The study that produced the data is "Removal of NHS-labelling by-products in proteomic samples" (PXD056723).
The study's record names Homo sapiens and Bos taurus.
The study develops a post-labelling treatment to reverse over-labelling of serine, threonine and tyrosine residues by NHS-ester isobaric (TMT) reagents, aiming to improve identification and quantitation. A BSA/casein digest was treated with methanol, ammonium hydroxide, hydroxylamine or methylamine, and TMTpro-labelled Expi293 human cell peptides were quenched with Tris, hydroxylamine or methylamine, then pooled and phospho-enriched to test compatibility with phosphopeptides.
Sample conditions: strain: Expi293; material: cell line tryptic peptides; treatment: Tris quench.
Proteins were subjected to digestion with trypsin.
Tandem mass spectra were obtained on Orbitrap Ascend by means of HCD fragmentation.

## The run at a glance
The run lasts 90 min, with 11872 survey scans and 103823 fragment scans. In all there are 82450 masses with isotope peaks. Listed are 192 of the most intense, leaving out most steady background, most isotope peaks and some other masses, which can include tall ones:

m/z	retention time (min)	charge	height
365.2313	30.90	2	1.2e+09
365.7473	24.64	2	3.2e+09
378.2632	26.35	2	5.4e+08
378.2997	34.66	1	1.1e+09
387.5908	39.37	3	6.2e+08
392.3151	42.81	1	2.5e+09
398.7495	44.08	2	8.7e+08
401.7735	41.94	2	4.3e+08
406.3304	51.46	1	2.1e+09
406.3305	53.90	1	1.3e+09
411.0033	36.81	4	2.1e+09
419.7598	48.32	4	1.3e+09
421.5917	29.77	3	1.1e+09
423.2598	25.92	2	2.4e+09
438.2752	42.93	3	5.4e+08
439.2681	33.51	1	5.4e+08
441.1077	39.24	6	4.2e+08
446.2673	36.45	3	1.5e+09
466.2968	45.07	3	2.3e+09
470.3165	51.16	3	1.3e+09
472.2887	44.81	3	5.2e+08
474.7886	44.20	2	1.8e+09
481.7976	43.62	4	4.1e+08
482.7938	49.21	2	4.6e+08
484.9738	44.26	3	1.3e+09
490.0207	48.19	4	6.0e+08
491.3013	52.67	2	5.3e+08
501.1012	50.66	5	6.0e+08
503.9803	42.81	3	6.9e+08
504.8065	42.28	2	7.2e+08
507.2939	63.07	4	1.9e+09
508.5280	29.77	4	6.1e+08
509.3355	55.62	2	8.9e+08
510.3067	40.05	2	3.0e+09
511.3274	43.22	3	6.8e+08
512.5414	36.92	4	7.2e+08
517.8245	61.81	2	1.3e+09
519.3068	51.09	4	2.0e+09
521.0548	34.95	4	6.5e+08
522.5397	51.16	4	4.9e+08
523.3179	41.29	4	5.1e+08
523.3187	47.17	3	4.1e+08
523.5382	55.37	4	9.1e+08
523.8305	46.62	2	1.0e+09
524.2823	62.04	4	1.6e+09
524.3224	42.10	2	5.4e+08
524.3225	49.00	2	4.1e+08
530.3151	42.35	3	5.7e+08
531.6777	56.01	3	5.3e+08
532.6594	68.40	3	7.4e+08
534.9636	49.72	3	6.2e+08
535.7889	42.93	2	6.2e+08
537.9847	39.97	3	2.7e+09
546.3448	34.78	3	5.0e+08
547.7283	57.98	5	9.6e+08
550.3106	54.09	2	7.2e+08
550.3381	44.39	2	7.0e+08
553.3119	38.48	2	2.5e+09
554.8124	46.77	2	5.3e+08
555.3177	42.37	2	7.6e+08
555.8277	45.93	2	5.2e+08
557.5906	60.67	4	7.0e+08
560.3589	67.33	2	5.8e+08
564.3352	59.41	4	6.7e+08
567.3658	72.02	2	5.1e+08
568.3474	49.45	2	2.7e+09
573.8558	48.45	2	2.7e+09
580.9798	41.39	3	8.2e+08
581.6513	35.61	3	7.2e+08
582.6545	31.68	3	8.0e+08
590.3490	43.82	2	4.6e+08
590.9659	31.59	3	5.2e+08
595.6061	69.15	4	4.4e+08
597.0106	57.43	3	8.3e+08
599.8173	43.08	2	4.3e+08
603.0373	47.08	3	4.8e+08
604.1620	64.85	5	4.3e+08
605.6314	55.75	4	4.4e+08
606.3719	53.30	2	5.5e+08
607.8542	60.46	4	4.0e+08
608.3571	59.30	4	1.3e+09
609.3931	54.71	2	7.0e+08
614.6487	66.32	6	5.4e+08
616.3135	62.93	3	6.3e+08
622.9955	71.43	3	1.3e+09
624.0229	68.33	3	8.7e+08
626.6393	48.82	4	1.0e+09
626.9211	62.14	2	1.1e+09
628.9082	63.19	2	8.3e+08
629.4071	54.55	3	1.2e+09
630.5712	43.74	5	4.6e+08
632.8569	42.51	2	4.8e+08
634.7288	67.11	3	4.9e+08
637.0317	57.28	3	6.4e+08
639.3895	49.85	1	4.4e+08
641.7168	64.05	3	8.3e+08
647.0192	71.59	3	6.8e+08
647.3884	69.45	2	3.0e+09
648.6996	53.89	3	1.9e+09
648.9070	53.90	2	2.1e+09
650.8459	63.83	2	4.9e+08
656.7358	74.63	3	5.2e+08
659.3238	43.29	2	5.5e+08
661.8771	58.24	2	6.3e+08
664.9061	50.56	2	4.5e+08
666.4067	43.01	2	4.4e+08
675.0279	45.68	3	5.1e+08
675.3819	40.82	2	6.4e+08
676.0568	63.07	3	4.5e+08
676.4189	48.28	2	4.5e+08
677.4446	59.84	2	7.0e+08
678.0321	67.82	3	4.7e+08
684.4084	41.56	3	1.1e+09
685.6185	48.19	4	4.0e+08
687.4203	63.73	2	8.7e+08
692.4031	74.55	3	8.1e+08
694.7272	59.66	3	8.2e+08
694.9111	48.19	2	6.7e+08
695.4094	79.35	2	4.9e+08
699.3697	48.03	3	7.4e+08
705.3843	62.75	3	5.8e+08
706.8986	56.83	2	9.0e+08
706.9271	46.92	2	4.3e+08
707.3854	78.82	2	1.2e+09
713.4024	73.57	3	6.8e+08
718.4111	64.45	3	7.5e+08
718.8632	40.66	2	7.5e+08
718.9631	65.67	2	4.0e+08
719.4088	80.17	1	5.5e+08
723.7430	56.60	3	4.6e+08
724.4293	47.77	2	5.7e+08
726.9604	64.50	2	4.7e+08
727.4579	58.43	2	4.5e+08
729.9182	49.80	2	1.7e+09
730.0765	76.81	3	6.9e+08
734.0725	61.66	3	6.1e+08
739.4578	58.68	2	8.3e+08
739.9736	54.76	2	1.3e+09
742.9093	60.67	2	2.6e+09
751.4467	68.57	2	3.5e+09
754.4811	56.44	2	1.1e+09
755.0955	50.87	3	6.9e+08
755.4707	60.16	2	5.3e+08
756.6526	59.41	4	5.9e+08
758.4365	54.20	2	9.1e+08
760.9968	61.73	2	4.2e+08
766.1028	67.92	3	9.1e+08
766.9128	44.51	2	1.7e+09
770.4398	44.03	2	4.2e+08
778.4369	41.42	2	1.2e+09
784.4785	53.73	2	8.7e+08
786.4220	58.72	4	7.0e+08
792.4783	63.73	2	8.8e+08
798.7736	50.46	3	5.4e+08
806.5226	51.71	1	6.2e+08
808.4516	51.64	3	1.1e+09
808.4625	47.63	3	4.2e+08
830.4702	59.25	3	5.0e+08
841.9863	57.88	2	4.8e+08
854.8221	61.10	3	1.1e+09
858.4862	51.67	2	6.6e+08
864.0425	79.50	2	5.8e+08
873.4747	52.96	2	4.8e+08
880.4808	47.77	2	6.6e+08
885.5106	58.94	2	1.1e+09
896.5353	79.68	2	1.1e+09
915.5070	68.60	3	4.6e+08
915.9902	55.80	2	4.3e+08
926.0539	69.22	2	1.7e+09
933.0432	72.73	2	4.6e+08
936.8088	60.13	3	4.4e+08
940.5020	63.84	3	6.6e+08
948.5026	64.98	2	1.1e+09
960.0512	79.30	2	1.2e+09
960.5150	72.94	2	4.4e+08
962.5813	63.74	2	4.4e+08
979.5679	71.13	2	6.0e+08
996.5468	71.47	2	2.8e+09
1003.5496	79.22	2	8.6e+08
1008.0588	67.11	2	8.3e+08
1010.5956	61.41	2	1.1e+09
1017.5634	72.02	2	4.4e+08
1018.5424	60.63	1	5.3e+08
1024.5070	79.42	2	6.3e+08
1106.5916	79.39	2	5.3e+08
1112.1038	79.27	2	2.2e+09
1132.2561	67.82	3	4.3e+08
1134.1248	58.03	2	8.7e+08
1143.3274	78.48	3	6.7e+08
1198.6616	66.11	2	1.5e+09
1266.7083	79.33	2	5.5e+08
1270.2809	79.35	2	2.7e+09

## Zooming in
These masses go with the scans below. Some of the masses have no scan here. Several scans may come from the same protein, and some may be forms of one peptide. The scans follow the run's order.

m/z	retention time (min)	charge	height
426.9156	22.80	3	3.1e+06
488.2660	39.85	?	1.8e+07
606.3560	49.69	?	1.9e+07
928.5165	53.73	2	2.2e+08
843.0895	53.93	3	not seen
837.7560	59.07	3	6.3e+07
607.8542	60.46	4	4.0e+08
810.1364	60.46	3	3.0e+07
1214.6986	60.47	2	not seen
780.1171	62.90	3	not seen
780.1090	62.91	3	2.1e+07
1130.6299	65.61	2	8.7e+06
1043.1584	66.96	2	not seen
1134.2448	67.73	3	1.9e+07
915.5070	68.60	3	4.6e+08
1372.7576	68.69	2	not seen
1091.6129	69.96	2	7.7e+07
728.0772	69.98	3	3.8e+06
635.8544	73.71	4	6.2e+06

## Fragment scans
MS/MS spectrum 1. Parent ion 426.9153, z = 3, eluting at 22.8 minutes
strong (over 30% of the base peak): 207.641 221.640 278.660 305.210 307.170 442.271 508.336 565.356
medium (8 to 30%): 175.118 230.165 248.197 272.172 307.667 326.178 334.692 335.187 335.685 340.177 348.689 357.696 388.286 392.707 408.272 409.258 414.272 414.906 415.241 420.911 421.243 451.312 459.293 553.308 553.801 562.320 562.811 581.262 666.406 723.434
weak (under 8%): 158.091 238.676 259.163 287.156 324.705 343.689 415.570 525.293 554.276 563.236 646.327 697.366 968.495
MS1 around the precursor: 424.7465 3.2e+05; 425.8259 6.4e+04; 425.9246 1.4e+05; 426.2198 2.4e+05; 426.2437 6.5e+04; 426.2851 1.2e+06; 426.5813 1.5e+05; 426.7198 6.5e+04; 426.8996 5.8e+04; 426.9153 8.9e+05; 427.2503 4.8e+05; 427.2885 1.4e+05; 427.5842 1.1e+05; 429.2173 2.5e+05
Proposed peptide: (tmtpro)-HNGTGGK(tmtpro)
Match probability: 99%
Runners-up: none found
From: Peptidyl-prolyl cis-trans isomerase A (PPIA, P62937) (or a close relative)
Ions assigned: y3 = 565.36 | b3++ = 307.17 | b1 = 442.27 | b2++ = 278.66 | b1++ = 221.64 | y2 = 508.34 | whole tag = 305.21 | y1 = 451.31 | a1 = 414.27 | b4-H2O++ = 348.69 | precursor-NH3+++ = 421.24 | y4 = 666.41 | precursor-H2O+++ = 420.91 | y5 = 723.43 | b4++ = 357.70 | b4-NH3 = 697.37 | y4-H2O++ = 324.71

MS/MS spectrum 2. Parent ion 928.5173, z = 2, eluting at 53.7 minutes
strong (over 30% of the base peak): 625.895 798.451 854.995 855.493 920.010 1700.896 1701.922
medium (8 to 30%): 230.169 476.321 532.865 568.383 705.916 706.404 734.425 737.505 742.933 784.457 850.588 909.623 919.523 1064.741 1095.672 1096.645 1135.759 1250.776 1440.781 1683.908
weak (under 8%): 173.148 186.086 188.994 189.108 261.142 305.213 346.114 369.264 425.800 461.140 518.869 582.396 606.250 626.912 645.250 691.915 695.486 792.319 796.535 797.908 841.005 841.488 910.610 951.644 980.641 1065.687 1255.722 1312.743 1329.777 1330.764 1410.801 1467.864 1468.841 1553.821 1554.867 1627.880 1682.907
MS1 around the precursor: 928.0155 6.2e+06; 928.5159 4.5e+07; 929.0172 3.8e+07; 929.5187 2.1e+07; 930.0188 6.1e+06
Proposed peptide: (tmtpro)-K(tmtpro)ITIADC(cam)GQLE
Match probability: 99%
Runners-up: none found
From: Peptidyl-prolyl cis-trans isomerase A (PPIA, P62937)
Ions assigned: b9++ = 798.45 | b10++ isotope = 855.49 | b10++ = 855.00 | b6++ = 625.90 | precursor-NH3++ = 920.01 | b8++ = 734.43 | b5++ = 568.38 | b7++ = 705.92 | b1 = 737.51 | b6 = 1250.78 | b5 = 1135.76 | b2 = 850.59 | b4 = 1064.74 | precursor-H2O++ = 919.52 | b3 = 951.64 | y2 = 261.14 | int. C(cam)GQ = 346.11 | y5 = 606.25 | whole tag = 305.21 | b8 = 1467.86 | int. DC(cam)GQ = 461.14 | int. GQ = 186.09 | b7 = 1410.80 | y7 = 792.32

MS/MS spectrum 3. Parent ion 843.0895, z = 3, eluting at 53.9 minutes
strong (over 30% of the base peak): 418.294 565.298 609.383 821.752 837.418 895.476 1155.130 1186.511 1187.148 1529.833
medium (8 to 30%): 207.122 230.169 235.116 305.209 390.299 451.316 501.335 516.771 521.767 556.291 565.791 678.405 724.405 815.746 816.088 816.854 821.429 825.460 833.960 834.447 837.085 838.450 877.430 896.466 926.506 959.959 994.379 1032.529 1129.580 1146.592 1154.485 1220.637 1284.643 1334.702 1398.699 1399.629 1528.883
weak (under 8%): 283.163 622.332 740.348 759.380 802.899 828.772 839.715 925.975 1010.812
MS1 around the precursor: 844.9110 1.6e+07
Proposed peptide: (tmtpro)-IM(ox)LFTNEDNPHGNDSAK(tmtpro)
Match probability: 99%
Runners-up: none found
From: X-ray repair cross-complementing protein 6 (XRCC6, P12956)
Ions assigned: precursor-CH4SO+++ = 821.75 | y6 = 895.48 | y8++ = 565.30 | precursor-NH3+++ = 837.42 | y3 = 609.38 | b1 = 418.29 | y1 = 451.32 | b9 = 1398.70 | y7++ = 516.77 | a1 = 390.30 | precursor-H2O+++ = 837.09 | b8 = 1284.64 | y7 = 1032.53 | int. PH = 235.12 | y8 = 1129.58 | y5-NH3 = 821.43 | y5 = 838.45 | y8-H2O++ = 556.29 | y4 = 724.41 | b3 = 678.41 | b8-CH4SO = 1220.64 | b2-CH4SO = 501.34 | int. PH-CO = 207.12 | b14++ = 959.96

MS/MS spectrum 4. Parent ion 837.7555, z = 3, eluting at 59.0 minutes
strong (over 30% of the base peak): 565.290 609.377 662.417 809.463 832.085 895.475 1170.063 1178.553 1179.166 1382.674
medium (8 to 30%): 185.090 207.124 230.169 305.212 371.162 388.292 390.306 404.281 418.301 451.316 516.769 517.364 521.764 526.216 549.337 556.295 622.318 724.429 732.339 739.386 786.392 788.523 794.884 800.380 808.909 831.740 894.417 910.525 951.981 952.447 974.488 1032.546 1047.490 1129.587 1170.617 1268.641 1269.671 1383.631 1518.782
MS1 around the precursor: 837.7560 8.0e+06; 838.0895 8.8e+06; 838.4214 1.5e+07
Relative to scan 3, the neutral mass is about 16.00 Da lighter. The peaks in common include that scan's b1, y1, y3, y6, y7, y7++, y8 and y8++. Shifted by that mass: that scan's b3 to 662.42, b8 to 1268.64, b9 to 1382.67.
Proposed peptide: (tmtpro)-IMLFTNEDNPHGNDSAK(tmtpro)
Match probability: 99%
Runners-up: none found
From: X-ray repair cross-complementing protein 6 (XRCC6, P12956)
Ions assigned: precursor-NH3+++ = 832.09 | y6 = 895.48 | y8++ = 565.29 | y3 = 609.38 | b3 = 662.42 | b9 = 1382.67 | y1 = 451.32 | b1 = 418.30 | b2 = 549.34 | whole tag = 305.21 | b8 = 1268.64 | y7++ = 516.77 | precursor-H2O+++ = 831.74 | b5 = 910.53 | b11++ = 808.91 | y8 = 1129.59 | y16++ = 1047.49 | y8-H2O++ = 556.30 | y7 = 1032.55 | y9++ = 622.32 | b13++ = 894.42 | b11-NH3++ = 800.38 | a1 = 390.31

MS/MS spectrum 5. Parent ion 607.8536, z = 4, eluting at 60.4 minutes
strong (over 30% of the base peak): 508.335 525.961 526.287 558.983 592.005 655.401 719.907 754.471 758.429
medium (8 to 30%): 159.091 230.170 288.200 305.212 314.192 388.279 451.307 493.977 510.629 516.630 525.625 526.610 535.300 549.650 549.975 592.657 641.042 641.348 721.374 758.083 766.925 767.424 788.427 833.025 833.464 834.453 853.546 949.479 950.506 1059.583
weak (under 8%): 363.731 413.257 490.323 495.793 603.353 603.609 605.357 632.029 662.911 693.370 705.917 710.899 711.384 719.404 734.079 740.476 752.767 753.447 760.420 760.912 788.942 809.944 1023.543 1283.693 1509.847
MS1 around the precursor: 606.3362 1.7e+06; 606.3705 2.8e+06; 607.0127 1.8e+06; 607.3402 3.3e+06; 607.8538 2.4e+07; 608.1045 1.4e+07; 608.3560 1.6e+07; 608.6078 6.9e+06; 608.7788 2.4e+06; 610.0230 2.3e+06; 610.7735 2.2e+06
Proposed peptide: (tmtpro)-TEWLDGK(tmtpro)HVVFGK(tmtpro)
Match probability: 99%
Runners-up: none found
From: Peptidyl-prolyl cis-trans isomerase A (PPIA, P62937)
Ions assigned: b8+++ = 525.96 | y4 = 754.47 | y3 = 655.40 | b9+++ = 558.98 | b7++ = 719.91 | b10+++ = 592.01 | y2 = 508.34 | b5 = 949.48 | b3 = 721.37 | b2 = 535.30 | y5 = 853.55 | y8+++ = 493.98 | b8++ = 788.43 | b11+++ = 641.04 | whole tag = 305.21 | y1 = 451.31 | b4 = 834.45 | imm(W) = 159.09 | precursor-NH3++++ = 603.61 | b7-H2O++ = 710.90 | int. DGK(tmtpro) = 605.36 | y2-H2O = 490.32 | precursor-H2O++++ = 603.35 | b7-NH3++ = 711.38 | y8++ = 740.48 | a3 = 693.37 | y6++ = 495.79 | y11+++ = 632.03

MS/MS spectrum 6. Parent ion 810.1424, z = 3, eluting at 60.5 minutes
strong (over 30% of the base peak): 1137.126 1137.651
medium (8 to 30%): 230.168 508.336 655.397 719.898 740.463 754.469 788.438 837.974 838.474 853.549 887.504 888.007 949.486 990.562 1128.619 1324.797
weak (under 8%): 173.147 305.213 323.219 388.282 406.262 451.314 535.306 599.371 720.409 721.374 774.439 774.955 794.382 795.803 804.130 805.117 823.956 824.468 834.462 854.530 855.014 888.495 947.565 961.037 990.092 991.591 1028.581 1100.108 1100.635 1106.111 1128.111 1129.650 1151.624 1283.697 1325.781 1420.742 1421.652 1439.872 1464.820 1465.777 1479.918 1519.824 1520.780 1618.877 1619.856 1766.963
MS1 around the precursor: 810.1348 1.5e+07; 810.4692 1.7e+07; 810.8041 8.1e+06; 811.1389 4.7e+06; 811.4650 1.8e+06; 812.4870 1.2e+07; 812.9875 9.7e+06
Same neutral mass as scan 5, in a different charge state and at about the same time. Recurring here: scan 5's b7++, b8++, y1, y2, y3, y4, y5 and y8++.
Proposed peptide: (tmtpro)-TEWLDGK(tmtpro)HVVFGK(tmtpro)
Match probability: 90%
Runners-up: none found
From: Peptidyl-prolyl cis-trans isomerase A (PPIA, P62937)
Ions assigned: b5 = 949.49 | y4 = 754.47 | y8++ = 740.46 | y3 = 655.40 | b8++ = 788.44 | b9++ isotope = 838.47 | b10++ isotope = 888.01 | y2 = 508.34 | b9++ = 837.97 | b10++ = 887.50 | b7++ = 719.90 | y5 = 853.55 | whole tag = 305.21 | precursor-H2O+++ = 804.13 | y1 = 451.31 | b2 = 535.31 | b1 = 406.26 | y10++ = 854.53 | b11++ = 961.04 | b3 = 721.37 | b4 = 834.46 | y11++ = 947.57 | y8 = 1479.92

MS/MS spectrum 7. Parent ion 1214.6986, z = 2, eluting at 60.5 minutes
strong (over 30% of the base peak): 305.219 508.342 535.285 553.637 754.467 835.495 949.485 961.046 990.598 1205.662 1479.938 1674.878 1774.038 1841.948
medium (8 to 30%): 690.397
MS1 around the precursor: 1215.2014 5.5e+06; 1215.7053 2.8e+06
Same neutral mass as scan 5, in a different charge state and at about the same time. Shared peaks include that scan's b5, y2 and y4.
Proposed peptide: (tmtpro)-TEWLDGK(tmtpro)HVVFGK(tmtpro)
Match probability: 90%
Runners-up: none found
From: Peptidyl-prolyl cis-trans isomerase A (PPIA, P62937)
Ions assigned: y8 = 1479.94 | b5 = 949.49 | y6 = 990.60 | y4 = 754.47 | b11++ = 961.05 | y2 = 508.34 | b10 = 1774.04

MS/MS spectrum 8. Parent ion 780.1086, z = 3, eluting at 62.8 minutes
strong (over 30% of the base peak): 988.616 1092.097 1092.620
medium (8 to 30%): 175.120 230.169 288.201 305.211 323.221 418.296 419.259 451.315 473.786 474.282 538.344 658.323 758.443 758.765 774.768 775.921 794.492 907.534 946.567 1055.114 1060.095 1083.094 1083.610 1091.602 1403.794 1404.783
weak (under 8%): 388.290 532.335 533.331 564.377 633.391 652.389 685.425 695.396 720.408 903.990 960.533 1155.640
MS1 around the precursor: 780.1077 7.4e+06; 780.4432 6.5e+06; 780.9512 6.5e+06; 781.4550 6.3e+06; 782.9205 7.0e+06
Proposed peptide: (tmtpro)-NIYVLQELDNPGAK(tmtpro)R
Match probability: 90%
Runners-up: none found
From: X-ray repair cross-complementing protein 6 (XRCC6, P12956)
Ions assigned: y6++ = 473.79 | whole tag = 305.21 | y1 = 175.12 | y6 = 946.57 | b5 = 907.53 | b1 = 419.26 | b3 = 695.40 | b2 = 532.34 | y13++ = 903.99 | y14++ = 960.53

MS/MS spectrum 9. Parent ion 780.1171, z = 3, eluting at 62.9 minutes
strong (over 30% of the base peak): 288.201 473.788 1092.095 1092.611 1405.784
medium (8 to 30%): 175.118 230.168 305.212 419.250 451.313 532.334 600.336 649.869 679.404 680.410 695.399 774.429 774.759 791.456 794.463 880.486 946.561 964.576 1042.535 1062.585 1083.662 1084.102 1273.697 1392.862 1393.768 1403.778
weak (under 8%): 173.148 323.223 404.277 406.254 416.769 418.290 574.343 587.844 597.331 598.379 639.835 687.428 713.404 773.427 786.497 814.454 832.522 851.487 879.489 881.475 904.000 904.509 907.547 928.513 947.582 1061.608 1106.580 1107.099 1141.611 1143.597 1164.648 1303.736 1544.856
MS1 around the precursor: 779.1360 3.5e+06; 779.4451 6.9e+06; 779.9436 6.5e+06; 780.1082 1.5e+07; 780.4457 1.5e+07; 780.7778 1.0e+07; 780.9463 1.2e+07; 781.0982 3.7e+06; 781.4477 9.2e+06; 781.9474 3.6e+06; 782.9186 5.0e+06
The same precursor as scan 8 and at about the same time. The peaks in common include scan 8's b1, b2, b3, b5, y1, y6, y6++ and y13++.
Proposed peptide: (tmtpro)-NIYVLQELDNPGAK(tmtpro)R
Match probability: 90%
Runners-up: none found
From: X-ray repair cross-complementing protein 6 (XRCC6, P12956)
Ions assigned: y6++ = 473.79 | precursor-NH3+++ isotope = 774.76 | b4 = 794.46 | y1 = 175.12 | b3 = 695.40 | whole tag = 305.21 | y6 = 946.56 | b2 = 532.33 | precursor-NH3+++ = 774.43 | b1 = 419.25 | y5 = 832.52 | b5 = 907.55 | y13++ isotope = 904.51 | y7 = 1061.61 | y5++ = 416.77 | y8++ = 587.84 | y11 = 1544.86 | y13++ = 904.00 | b7 = 1164.65 | y9 = 1303.74

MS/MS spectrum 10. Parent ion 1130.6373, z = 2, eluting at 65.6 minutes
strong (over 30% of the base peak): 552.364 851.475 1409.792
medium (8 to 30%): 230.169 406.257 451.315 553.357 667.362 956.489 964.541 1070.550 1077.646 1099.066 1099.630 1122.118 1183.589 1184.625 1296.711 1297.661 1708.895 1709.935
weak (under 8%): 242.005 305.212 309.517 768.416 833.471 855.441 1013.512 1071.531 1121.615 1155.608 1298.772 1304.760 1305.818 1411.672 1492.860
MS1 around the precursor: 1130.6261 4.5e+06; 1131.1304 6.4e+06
Proposed peptide: (tmtpro)-TFNTSTGGLLLPSDTK(tmtpro)
Match probability: 90%
Runners-up: none found
From: X-ray repair cross-complementing protein 6 (XRCC6, P12956)
Ions assigned: y5 = 851.48 | b11 = 1409.79 | y2 = 552.36 | b10 = 1296.71 | y6 = 964.54 | precursor-NH3++ = 1122.12 | y1 = 451.32 | b3 = 667.36 | b1 = 406.26 | b8 = 1070.55 | y7 = 1077.65 | b6 = 956.49 | b14 = 1708.90 | b7 = 1013.51 | precursor-H2O++ = 1121.62 | y12 = 1492.86 | y10 = 1304.76 | whole tag = 305.21 | y5-H2O = 833.47 | b5 = 855.44 | b4 = 768.42

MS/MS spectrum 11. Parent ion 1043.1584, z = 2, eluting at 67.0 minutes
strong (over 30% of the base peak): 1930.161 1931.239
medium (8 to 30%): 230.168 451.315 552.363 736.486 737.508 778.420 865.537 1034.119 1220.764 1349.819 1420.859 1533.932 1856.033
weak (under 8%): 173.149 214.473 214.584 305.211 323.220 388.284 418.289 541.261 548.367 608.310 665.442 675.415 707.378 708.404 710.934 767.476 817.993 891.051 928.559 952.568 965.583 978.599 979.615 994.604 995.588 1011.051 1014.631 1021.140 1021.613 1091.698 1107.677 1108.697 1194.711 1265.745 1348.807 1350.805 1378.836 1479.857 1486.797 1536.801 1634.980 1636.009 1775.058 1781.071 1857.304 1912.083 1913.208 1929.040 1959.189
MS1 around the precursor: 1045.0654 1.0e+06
Proposed peptide: (tmtpro)-K(tmtpro)QELLEALTK(tmtpro)
Match probability: 90%
Runners-up: none found
From: X-ray repair cross-complementing protein 6 (XRCC6, P12956)
Ions assigned: y1 = 451.32 | b6 = 1349.82 | y2 = 552.36 | b1 = 737.51 | b8 = 1533.93 | b5 = 1220.76 | y5 = 865.54 | y4 = 736.49 | b7 = 1420.86 | b4 = 1107.68 | whole tag = 305.21 | b3 = 994.60 | b9 = 1634.98 | y3 = 665.44 | y9 = 1348.81 | y6 = 978.60 | y7 = 1091.70 | b6++ = 675.42 | b7++ = 710.93 | b8++ = 767.48 | b9++ = 817.99

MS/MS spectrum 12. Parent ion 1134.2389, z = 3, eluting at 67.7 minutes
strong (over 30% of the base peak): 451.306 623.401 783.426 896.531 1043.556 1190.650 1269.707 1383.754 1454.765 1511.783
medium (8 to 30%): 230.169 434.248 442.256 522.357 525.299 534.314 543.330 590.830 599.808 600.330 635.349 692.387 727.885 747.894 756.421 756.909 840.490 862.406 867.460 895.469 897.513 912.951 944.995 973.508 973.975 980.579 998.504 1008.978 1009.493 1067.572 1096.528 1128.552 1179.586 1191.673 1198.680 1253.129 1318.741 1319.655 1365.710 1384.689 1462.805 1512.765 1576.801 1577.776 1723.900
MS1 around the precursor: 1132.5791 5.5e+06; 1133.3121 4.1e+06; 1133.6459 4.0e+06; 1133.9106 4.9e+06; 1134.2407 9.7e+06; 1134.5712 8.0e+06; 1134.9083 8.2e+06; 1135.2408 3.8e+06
Proposed peptide: (tmtpro)-HTGPGILSMANAGPN(deam)TNGSQFFIC(cam)TAK(tmtpro)
Match probability: 45%
Runners-up: (tmtpro)-HTGPGILSMANAGPNTN(deam)GSQFFIC(cam)TAK(tmtpro) (confidence 40%); (tmtpro)-HTGPGILSMANAGPNTNGSQFFIC(cam)TAK(tmtpro) as its M+1 isotope (confidence 5%)
From: Peptidyl-prolyl cis-trans isomerase A (PPIA, P62937)
Ions assigned (best match): y4 = 783.43 | y5 = 896.53 | b12 = 1454.77 | y3 = 623.40 | b13 = 1511.78 | y7 = 1190.65 | b11 = 1383.75 | b10 = 1269.71 | b7 = 980.58 | b22++ = 1253.13 | b12++ = 727.89 | y2 = 522.36 | y8 = 1318.74 | y15++ = 973.98 | y11 = 1576.80 | b8-H2O++ = 525.30 | b21++ = 1179.59 | precursor-NH3+++ = 1128.55 | b15 = 1723.90 | b6++ = 434.25 | b9 = 1198.68 | b2 = 543.33 | b18++ = 998.50 | b11-H2O = 1365.71 | b8++ = 534.31 | b16++ = 912.95 | y16++ = 1009.49 | b10++ = 635.35 | b9-H2O++ = 590.83 | b13-NH3++ = 747.89

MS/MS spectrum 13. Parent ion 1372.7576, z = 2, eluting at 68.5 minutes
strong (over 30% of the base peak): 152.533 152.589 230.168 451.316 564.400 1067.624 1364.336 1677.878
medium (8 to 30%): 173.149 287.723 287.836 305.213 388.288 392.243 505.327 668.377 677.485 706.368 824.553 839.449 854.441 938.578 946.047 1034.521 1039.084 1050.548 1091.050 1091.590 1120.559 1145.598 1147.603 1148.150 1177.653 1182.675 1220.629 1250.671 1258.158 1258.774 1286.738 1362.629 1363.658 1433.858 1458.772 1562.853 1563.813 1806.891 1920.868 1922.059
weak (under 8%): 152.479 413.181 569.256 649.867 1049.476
Proposed peptide: (tmtpro)-SIYGEK(tmtpro)FEDENFILK(tmtpro)
Match probability: 99%
Runners-up: none found
From: Peptidyl-prolyl cis-trans isomerase A (PPIA, P62937)
Ions assigned: y1 = 451.32 | b9 = 1677.88 | y2 = 564.40 | y6 = 1067.62 | y3 = 677.49 | b6 = 1286.74 | b14++ = 1147.60 | b1 = 392.24 | y5 = 938.58 | y9 = 1458.77 | b10 = 1806.89 | b3 = 668.38 | y7 = 1182.68 | b8 = 1562.85 | b12++ = 1034.52 | whole tag = 305.21 | b13++ = 1091.05 | b2 = 505.33 | b5 = 854.44 | y4 = 824.55 | y12++ = 1039.08 | b9++ = 839.45 | y10++ = 946.05

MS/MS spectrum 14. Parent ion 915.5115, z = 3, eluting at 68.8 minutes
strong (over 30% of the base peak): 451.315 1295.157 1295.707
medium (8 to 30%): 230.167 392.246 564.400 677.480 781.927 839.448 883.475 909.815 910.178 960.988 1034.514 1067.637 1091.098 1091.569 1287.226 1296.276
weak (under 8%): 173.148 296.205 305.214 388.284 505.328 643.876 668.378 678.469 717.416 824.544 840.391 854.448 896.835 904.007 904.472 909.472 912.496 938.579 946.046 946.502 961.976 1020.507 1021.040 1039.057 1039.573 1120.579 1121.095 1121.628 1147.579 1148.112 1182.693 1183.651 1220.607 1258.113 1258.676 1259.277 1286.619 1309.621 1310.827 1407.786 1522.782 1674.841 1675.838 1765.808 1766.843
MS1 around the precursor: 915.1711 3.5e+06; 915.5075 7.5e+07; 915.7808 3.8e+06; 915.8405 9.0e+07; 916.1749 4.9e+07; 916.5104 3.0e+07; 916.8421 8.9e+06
The same neutral mass as scan 13, in a different charge state and at about the same time. Shared peaks include scan 13's b12++, y1, y2, y3, y4, y5, y6 and y10++.
Proposed peptide: (tmtpro)-SIYGEK(tmtpro)FEDENFILK(tmtpro)
Match probability: 99%
Runners-up: none found
From: Peptidyl-prolyl cis-trans isomerase A (PPIA, P62937)
Ions assigned: y1 = 451.32 | y2 = 564.40 | b9++ = 839.45 | precursor-NH3+++ = 909.82 | b12++ = 1034.51 | b11++ = 960.99 | y3 = 677.48 | y6 = 1067.64 | b1 = 392.25 | b8++ = 781.93 | y4 = 824.54 | y5 = 938.58 | whole tag = 305.21 | b2 = 505.33 | b6++ = 643.88 | b5 = 854.45 | b3 = 668.38 | b7++ = 717.42 | y12++ = 1039.06 | y10++ = 946.05 | y13++ = 1120.58

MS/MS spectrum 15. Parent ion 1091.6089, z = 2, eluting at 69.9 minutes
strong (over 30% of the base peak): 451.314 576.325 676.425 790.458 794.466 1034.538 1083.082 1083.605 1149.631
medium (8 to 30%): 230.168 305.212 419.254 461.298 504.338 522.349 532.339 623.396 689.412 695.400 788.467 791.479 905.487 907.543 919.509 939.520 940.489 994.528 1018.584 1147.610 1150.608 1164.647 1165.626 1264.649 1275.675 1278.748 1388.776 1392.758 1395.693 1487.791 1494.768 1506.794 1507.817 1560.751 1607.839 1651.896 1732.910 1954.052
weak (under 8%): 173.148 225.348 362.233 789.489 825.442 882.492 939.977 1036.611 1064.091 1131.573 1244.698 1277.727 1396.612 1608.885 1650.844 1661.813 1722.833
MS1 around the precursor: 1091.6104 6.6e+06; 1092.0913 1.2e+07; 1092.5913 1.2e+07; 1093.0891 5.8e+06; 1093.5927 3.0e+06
Against scan 8, the neutral mass is about 156.10 Da lighter. The peaks in common include that scan's b1, b2, b3 and b5. Moved by the same mass, divided by the ion's charge: that scan's y6 to 790.46 (y5 here), y14++ to 882.49 (y13++ here).
Proposed peptide: (tmtpro)-NIYVLQELDNPGAK(tmtpro)
Match probability: 99%
Runners-up: none found
From: X-ray repair cross-complementing protein 6 (XRCC6, P12956)
Ions assigned: y4 = 676.43 | y1 = 451.31 | y5 = 790.46 | b4 = 794.47 | precursor-NH3++ = 1083.08 | b3 = 695.40 | b9 = 1392.76 | b1 = 419.25 | b5 = 907.54 | b10 = 1506.79 | b2 = 532.34 | y2 = 522.35 | y10 = 1388.78 | whole tag = 305.21 | y8 = 1147.61 | b7 = 1164.65 | y7 = 1018.58 | y6 = 905.49 | y9 = 1275.68 | a2 = 504.34 | b8 = 1277.73 | y13++ = 882.49
Another precursor seems to contribute: (tmtpro)-GVDIVMDPLGGSDTAK(tmtpro) (2+, m/z 1092.09): b2 = 461.30 | b3 = 576.33 | y3 = 623.40 | b4 = 689.41 | b6 = 919.51 | b7 = 1034.54 | y9 = 1149.63 | y11 = 1395.69 | y12 = 1494.77 | y13 = 1607.84 | b14 = 1661.81

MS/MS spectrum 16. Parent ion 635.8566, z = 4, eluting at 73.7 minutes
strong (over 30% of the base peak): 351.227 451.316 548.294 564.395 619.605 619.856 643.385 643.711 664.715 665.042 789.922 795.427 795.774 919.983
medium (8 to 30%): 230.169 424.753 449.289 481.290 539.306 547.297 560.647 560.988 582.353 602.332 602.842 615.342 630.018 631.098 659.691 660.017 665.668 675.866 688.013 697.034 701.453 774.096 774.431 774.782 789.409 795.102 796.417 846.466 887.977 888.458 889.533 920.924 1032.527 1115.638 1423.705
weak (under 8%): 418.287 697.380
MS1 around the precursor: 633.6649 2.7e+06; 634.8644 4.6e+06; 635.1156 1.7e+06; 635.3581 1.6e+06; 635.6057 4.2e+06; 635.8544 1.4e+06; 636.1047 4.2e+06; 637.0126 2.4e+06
Proposed peptide: (tmtpro)-AGDLRDTGIFLDLM(ox)HLK(tmtpro) as its M+1 isotope
Match probability: 99%
Runners-up: none found
From: X-ray repair cross-complementing protein 6 (XRCC6, P12956)
Ions assigned: b3 = 548.29 | precursor-CH4SO++++ isotope = 619.86 | y1 = 451.32 | precursor-CH4SO++++ = 619.61 | b12++ = 789.92 | y14+++ = 664.72 | y2 = 564.40 | y3++ = 351.23 | b14++ = 919.98 | y3 = 701.45 | b13++ = 846.47 | b10++ = 675.87 | b9++ = 602.33 | y5++ = 481.29 | b16+++ = 697.03 | precursor-H2O++++ = 631.10 | y5-CH4SO++ = 449.29 | y4++ = 424.75

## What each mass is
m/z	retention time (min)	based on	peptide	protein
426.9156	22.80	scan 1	(tmtpro)-HNGTGGK(tmtpro)	PPIA (or a close relative)
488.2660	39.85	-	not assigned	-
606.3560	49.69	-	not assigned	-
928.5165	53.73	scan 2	(tmtpro)-K(tmtpro)ITIADC(cam)GQLE	PPIA
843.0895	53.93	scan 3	(tmtpro)-IM(ox)LFTNEDNPHGNDSAK(tmtpro)	XRCC6
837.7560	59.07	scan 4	(tmtpro)-IMLFTNEDNPHGNDSAK(tmtpro)	XRCC6
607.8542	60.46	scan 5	(tmtpro)-TEWLDGK(tmtpro)HVVFGK(tmtpro)	PPIA
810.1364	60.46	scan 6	(tmtpro)-TEWLDGK(tmtpro)HVVFGK(tmtpro)	PPIA
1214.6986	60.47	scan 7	(tmtpro)-TEWLDGK(tmtpro)HVVFGK(tmtpro)	PPIA
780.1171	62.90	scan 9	(tmtpro)-NIYVLQELDNPGAK(tmtpro)R	XRCC6
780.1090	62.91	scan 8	(tmtpro)-NIYVLQELDNPGAK(tmtpro)R	XRCC6
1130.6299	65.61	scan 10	(tmtpro)-TFNTSTGGLLLPSDTK(tmtpro)	XRCC6
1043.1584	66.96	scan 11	(tmtpro)-K(tmtpro)QELLEALTK(tmtpro)	XRCC6
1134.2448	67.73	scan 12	(tmtpro)-HTGPGILSMANAGPN(deam)TNGSQFFIC(cam)TAK(tmtpro) (modification uncertain)	PPIA
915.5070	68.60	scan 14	(tmtpro)-SIYGEK(tmtpro)FEDENFILK(tmtpro)	PPIA
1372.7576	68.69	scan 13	(tmtpro)-SIYGEK(tmtpro)FEDENFILK(tmtpro)	PPIA
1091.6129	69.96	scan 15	(tmtpro)-NIYVLQELDNPGAK(tmtpro)	XRCC6
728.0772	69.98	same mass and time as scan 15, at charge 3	(tmtpro)-NIYVLQELDNPGAK(tmtpro)	XRCC6
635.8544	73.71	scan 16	(tmtpro)-AGDLRDTGIFLDLM(ox)HLK(tmtpro) as its M+1 isotope	XRCC6

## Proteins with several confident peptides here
- Scans 1, 2, 5, 6, 7, 12, 13 and 14: 5 peptides of Peptidyl-prolyl cis-trans isomerase A (PPIA, P62937). These scans cover residues 70-131 and 155-165 of its 165 residues. 1 of the peptides could also come from a close relative.
- Scans 3, 4, 8, 9, 10, 11, 15 and 16: 6 peptides of X-ray repair cross-complementing protein 6 (XRCC6, P12956). These scans cover residues 101-115, 166-182, 190-206, 302-317 and 596-605 of its 609 residues.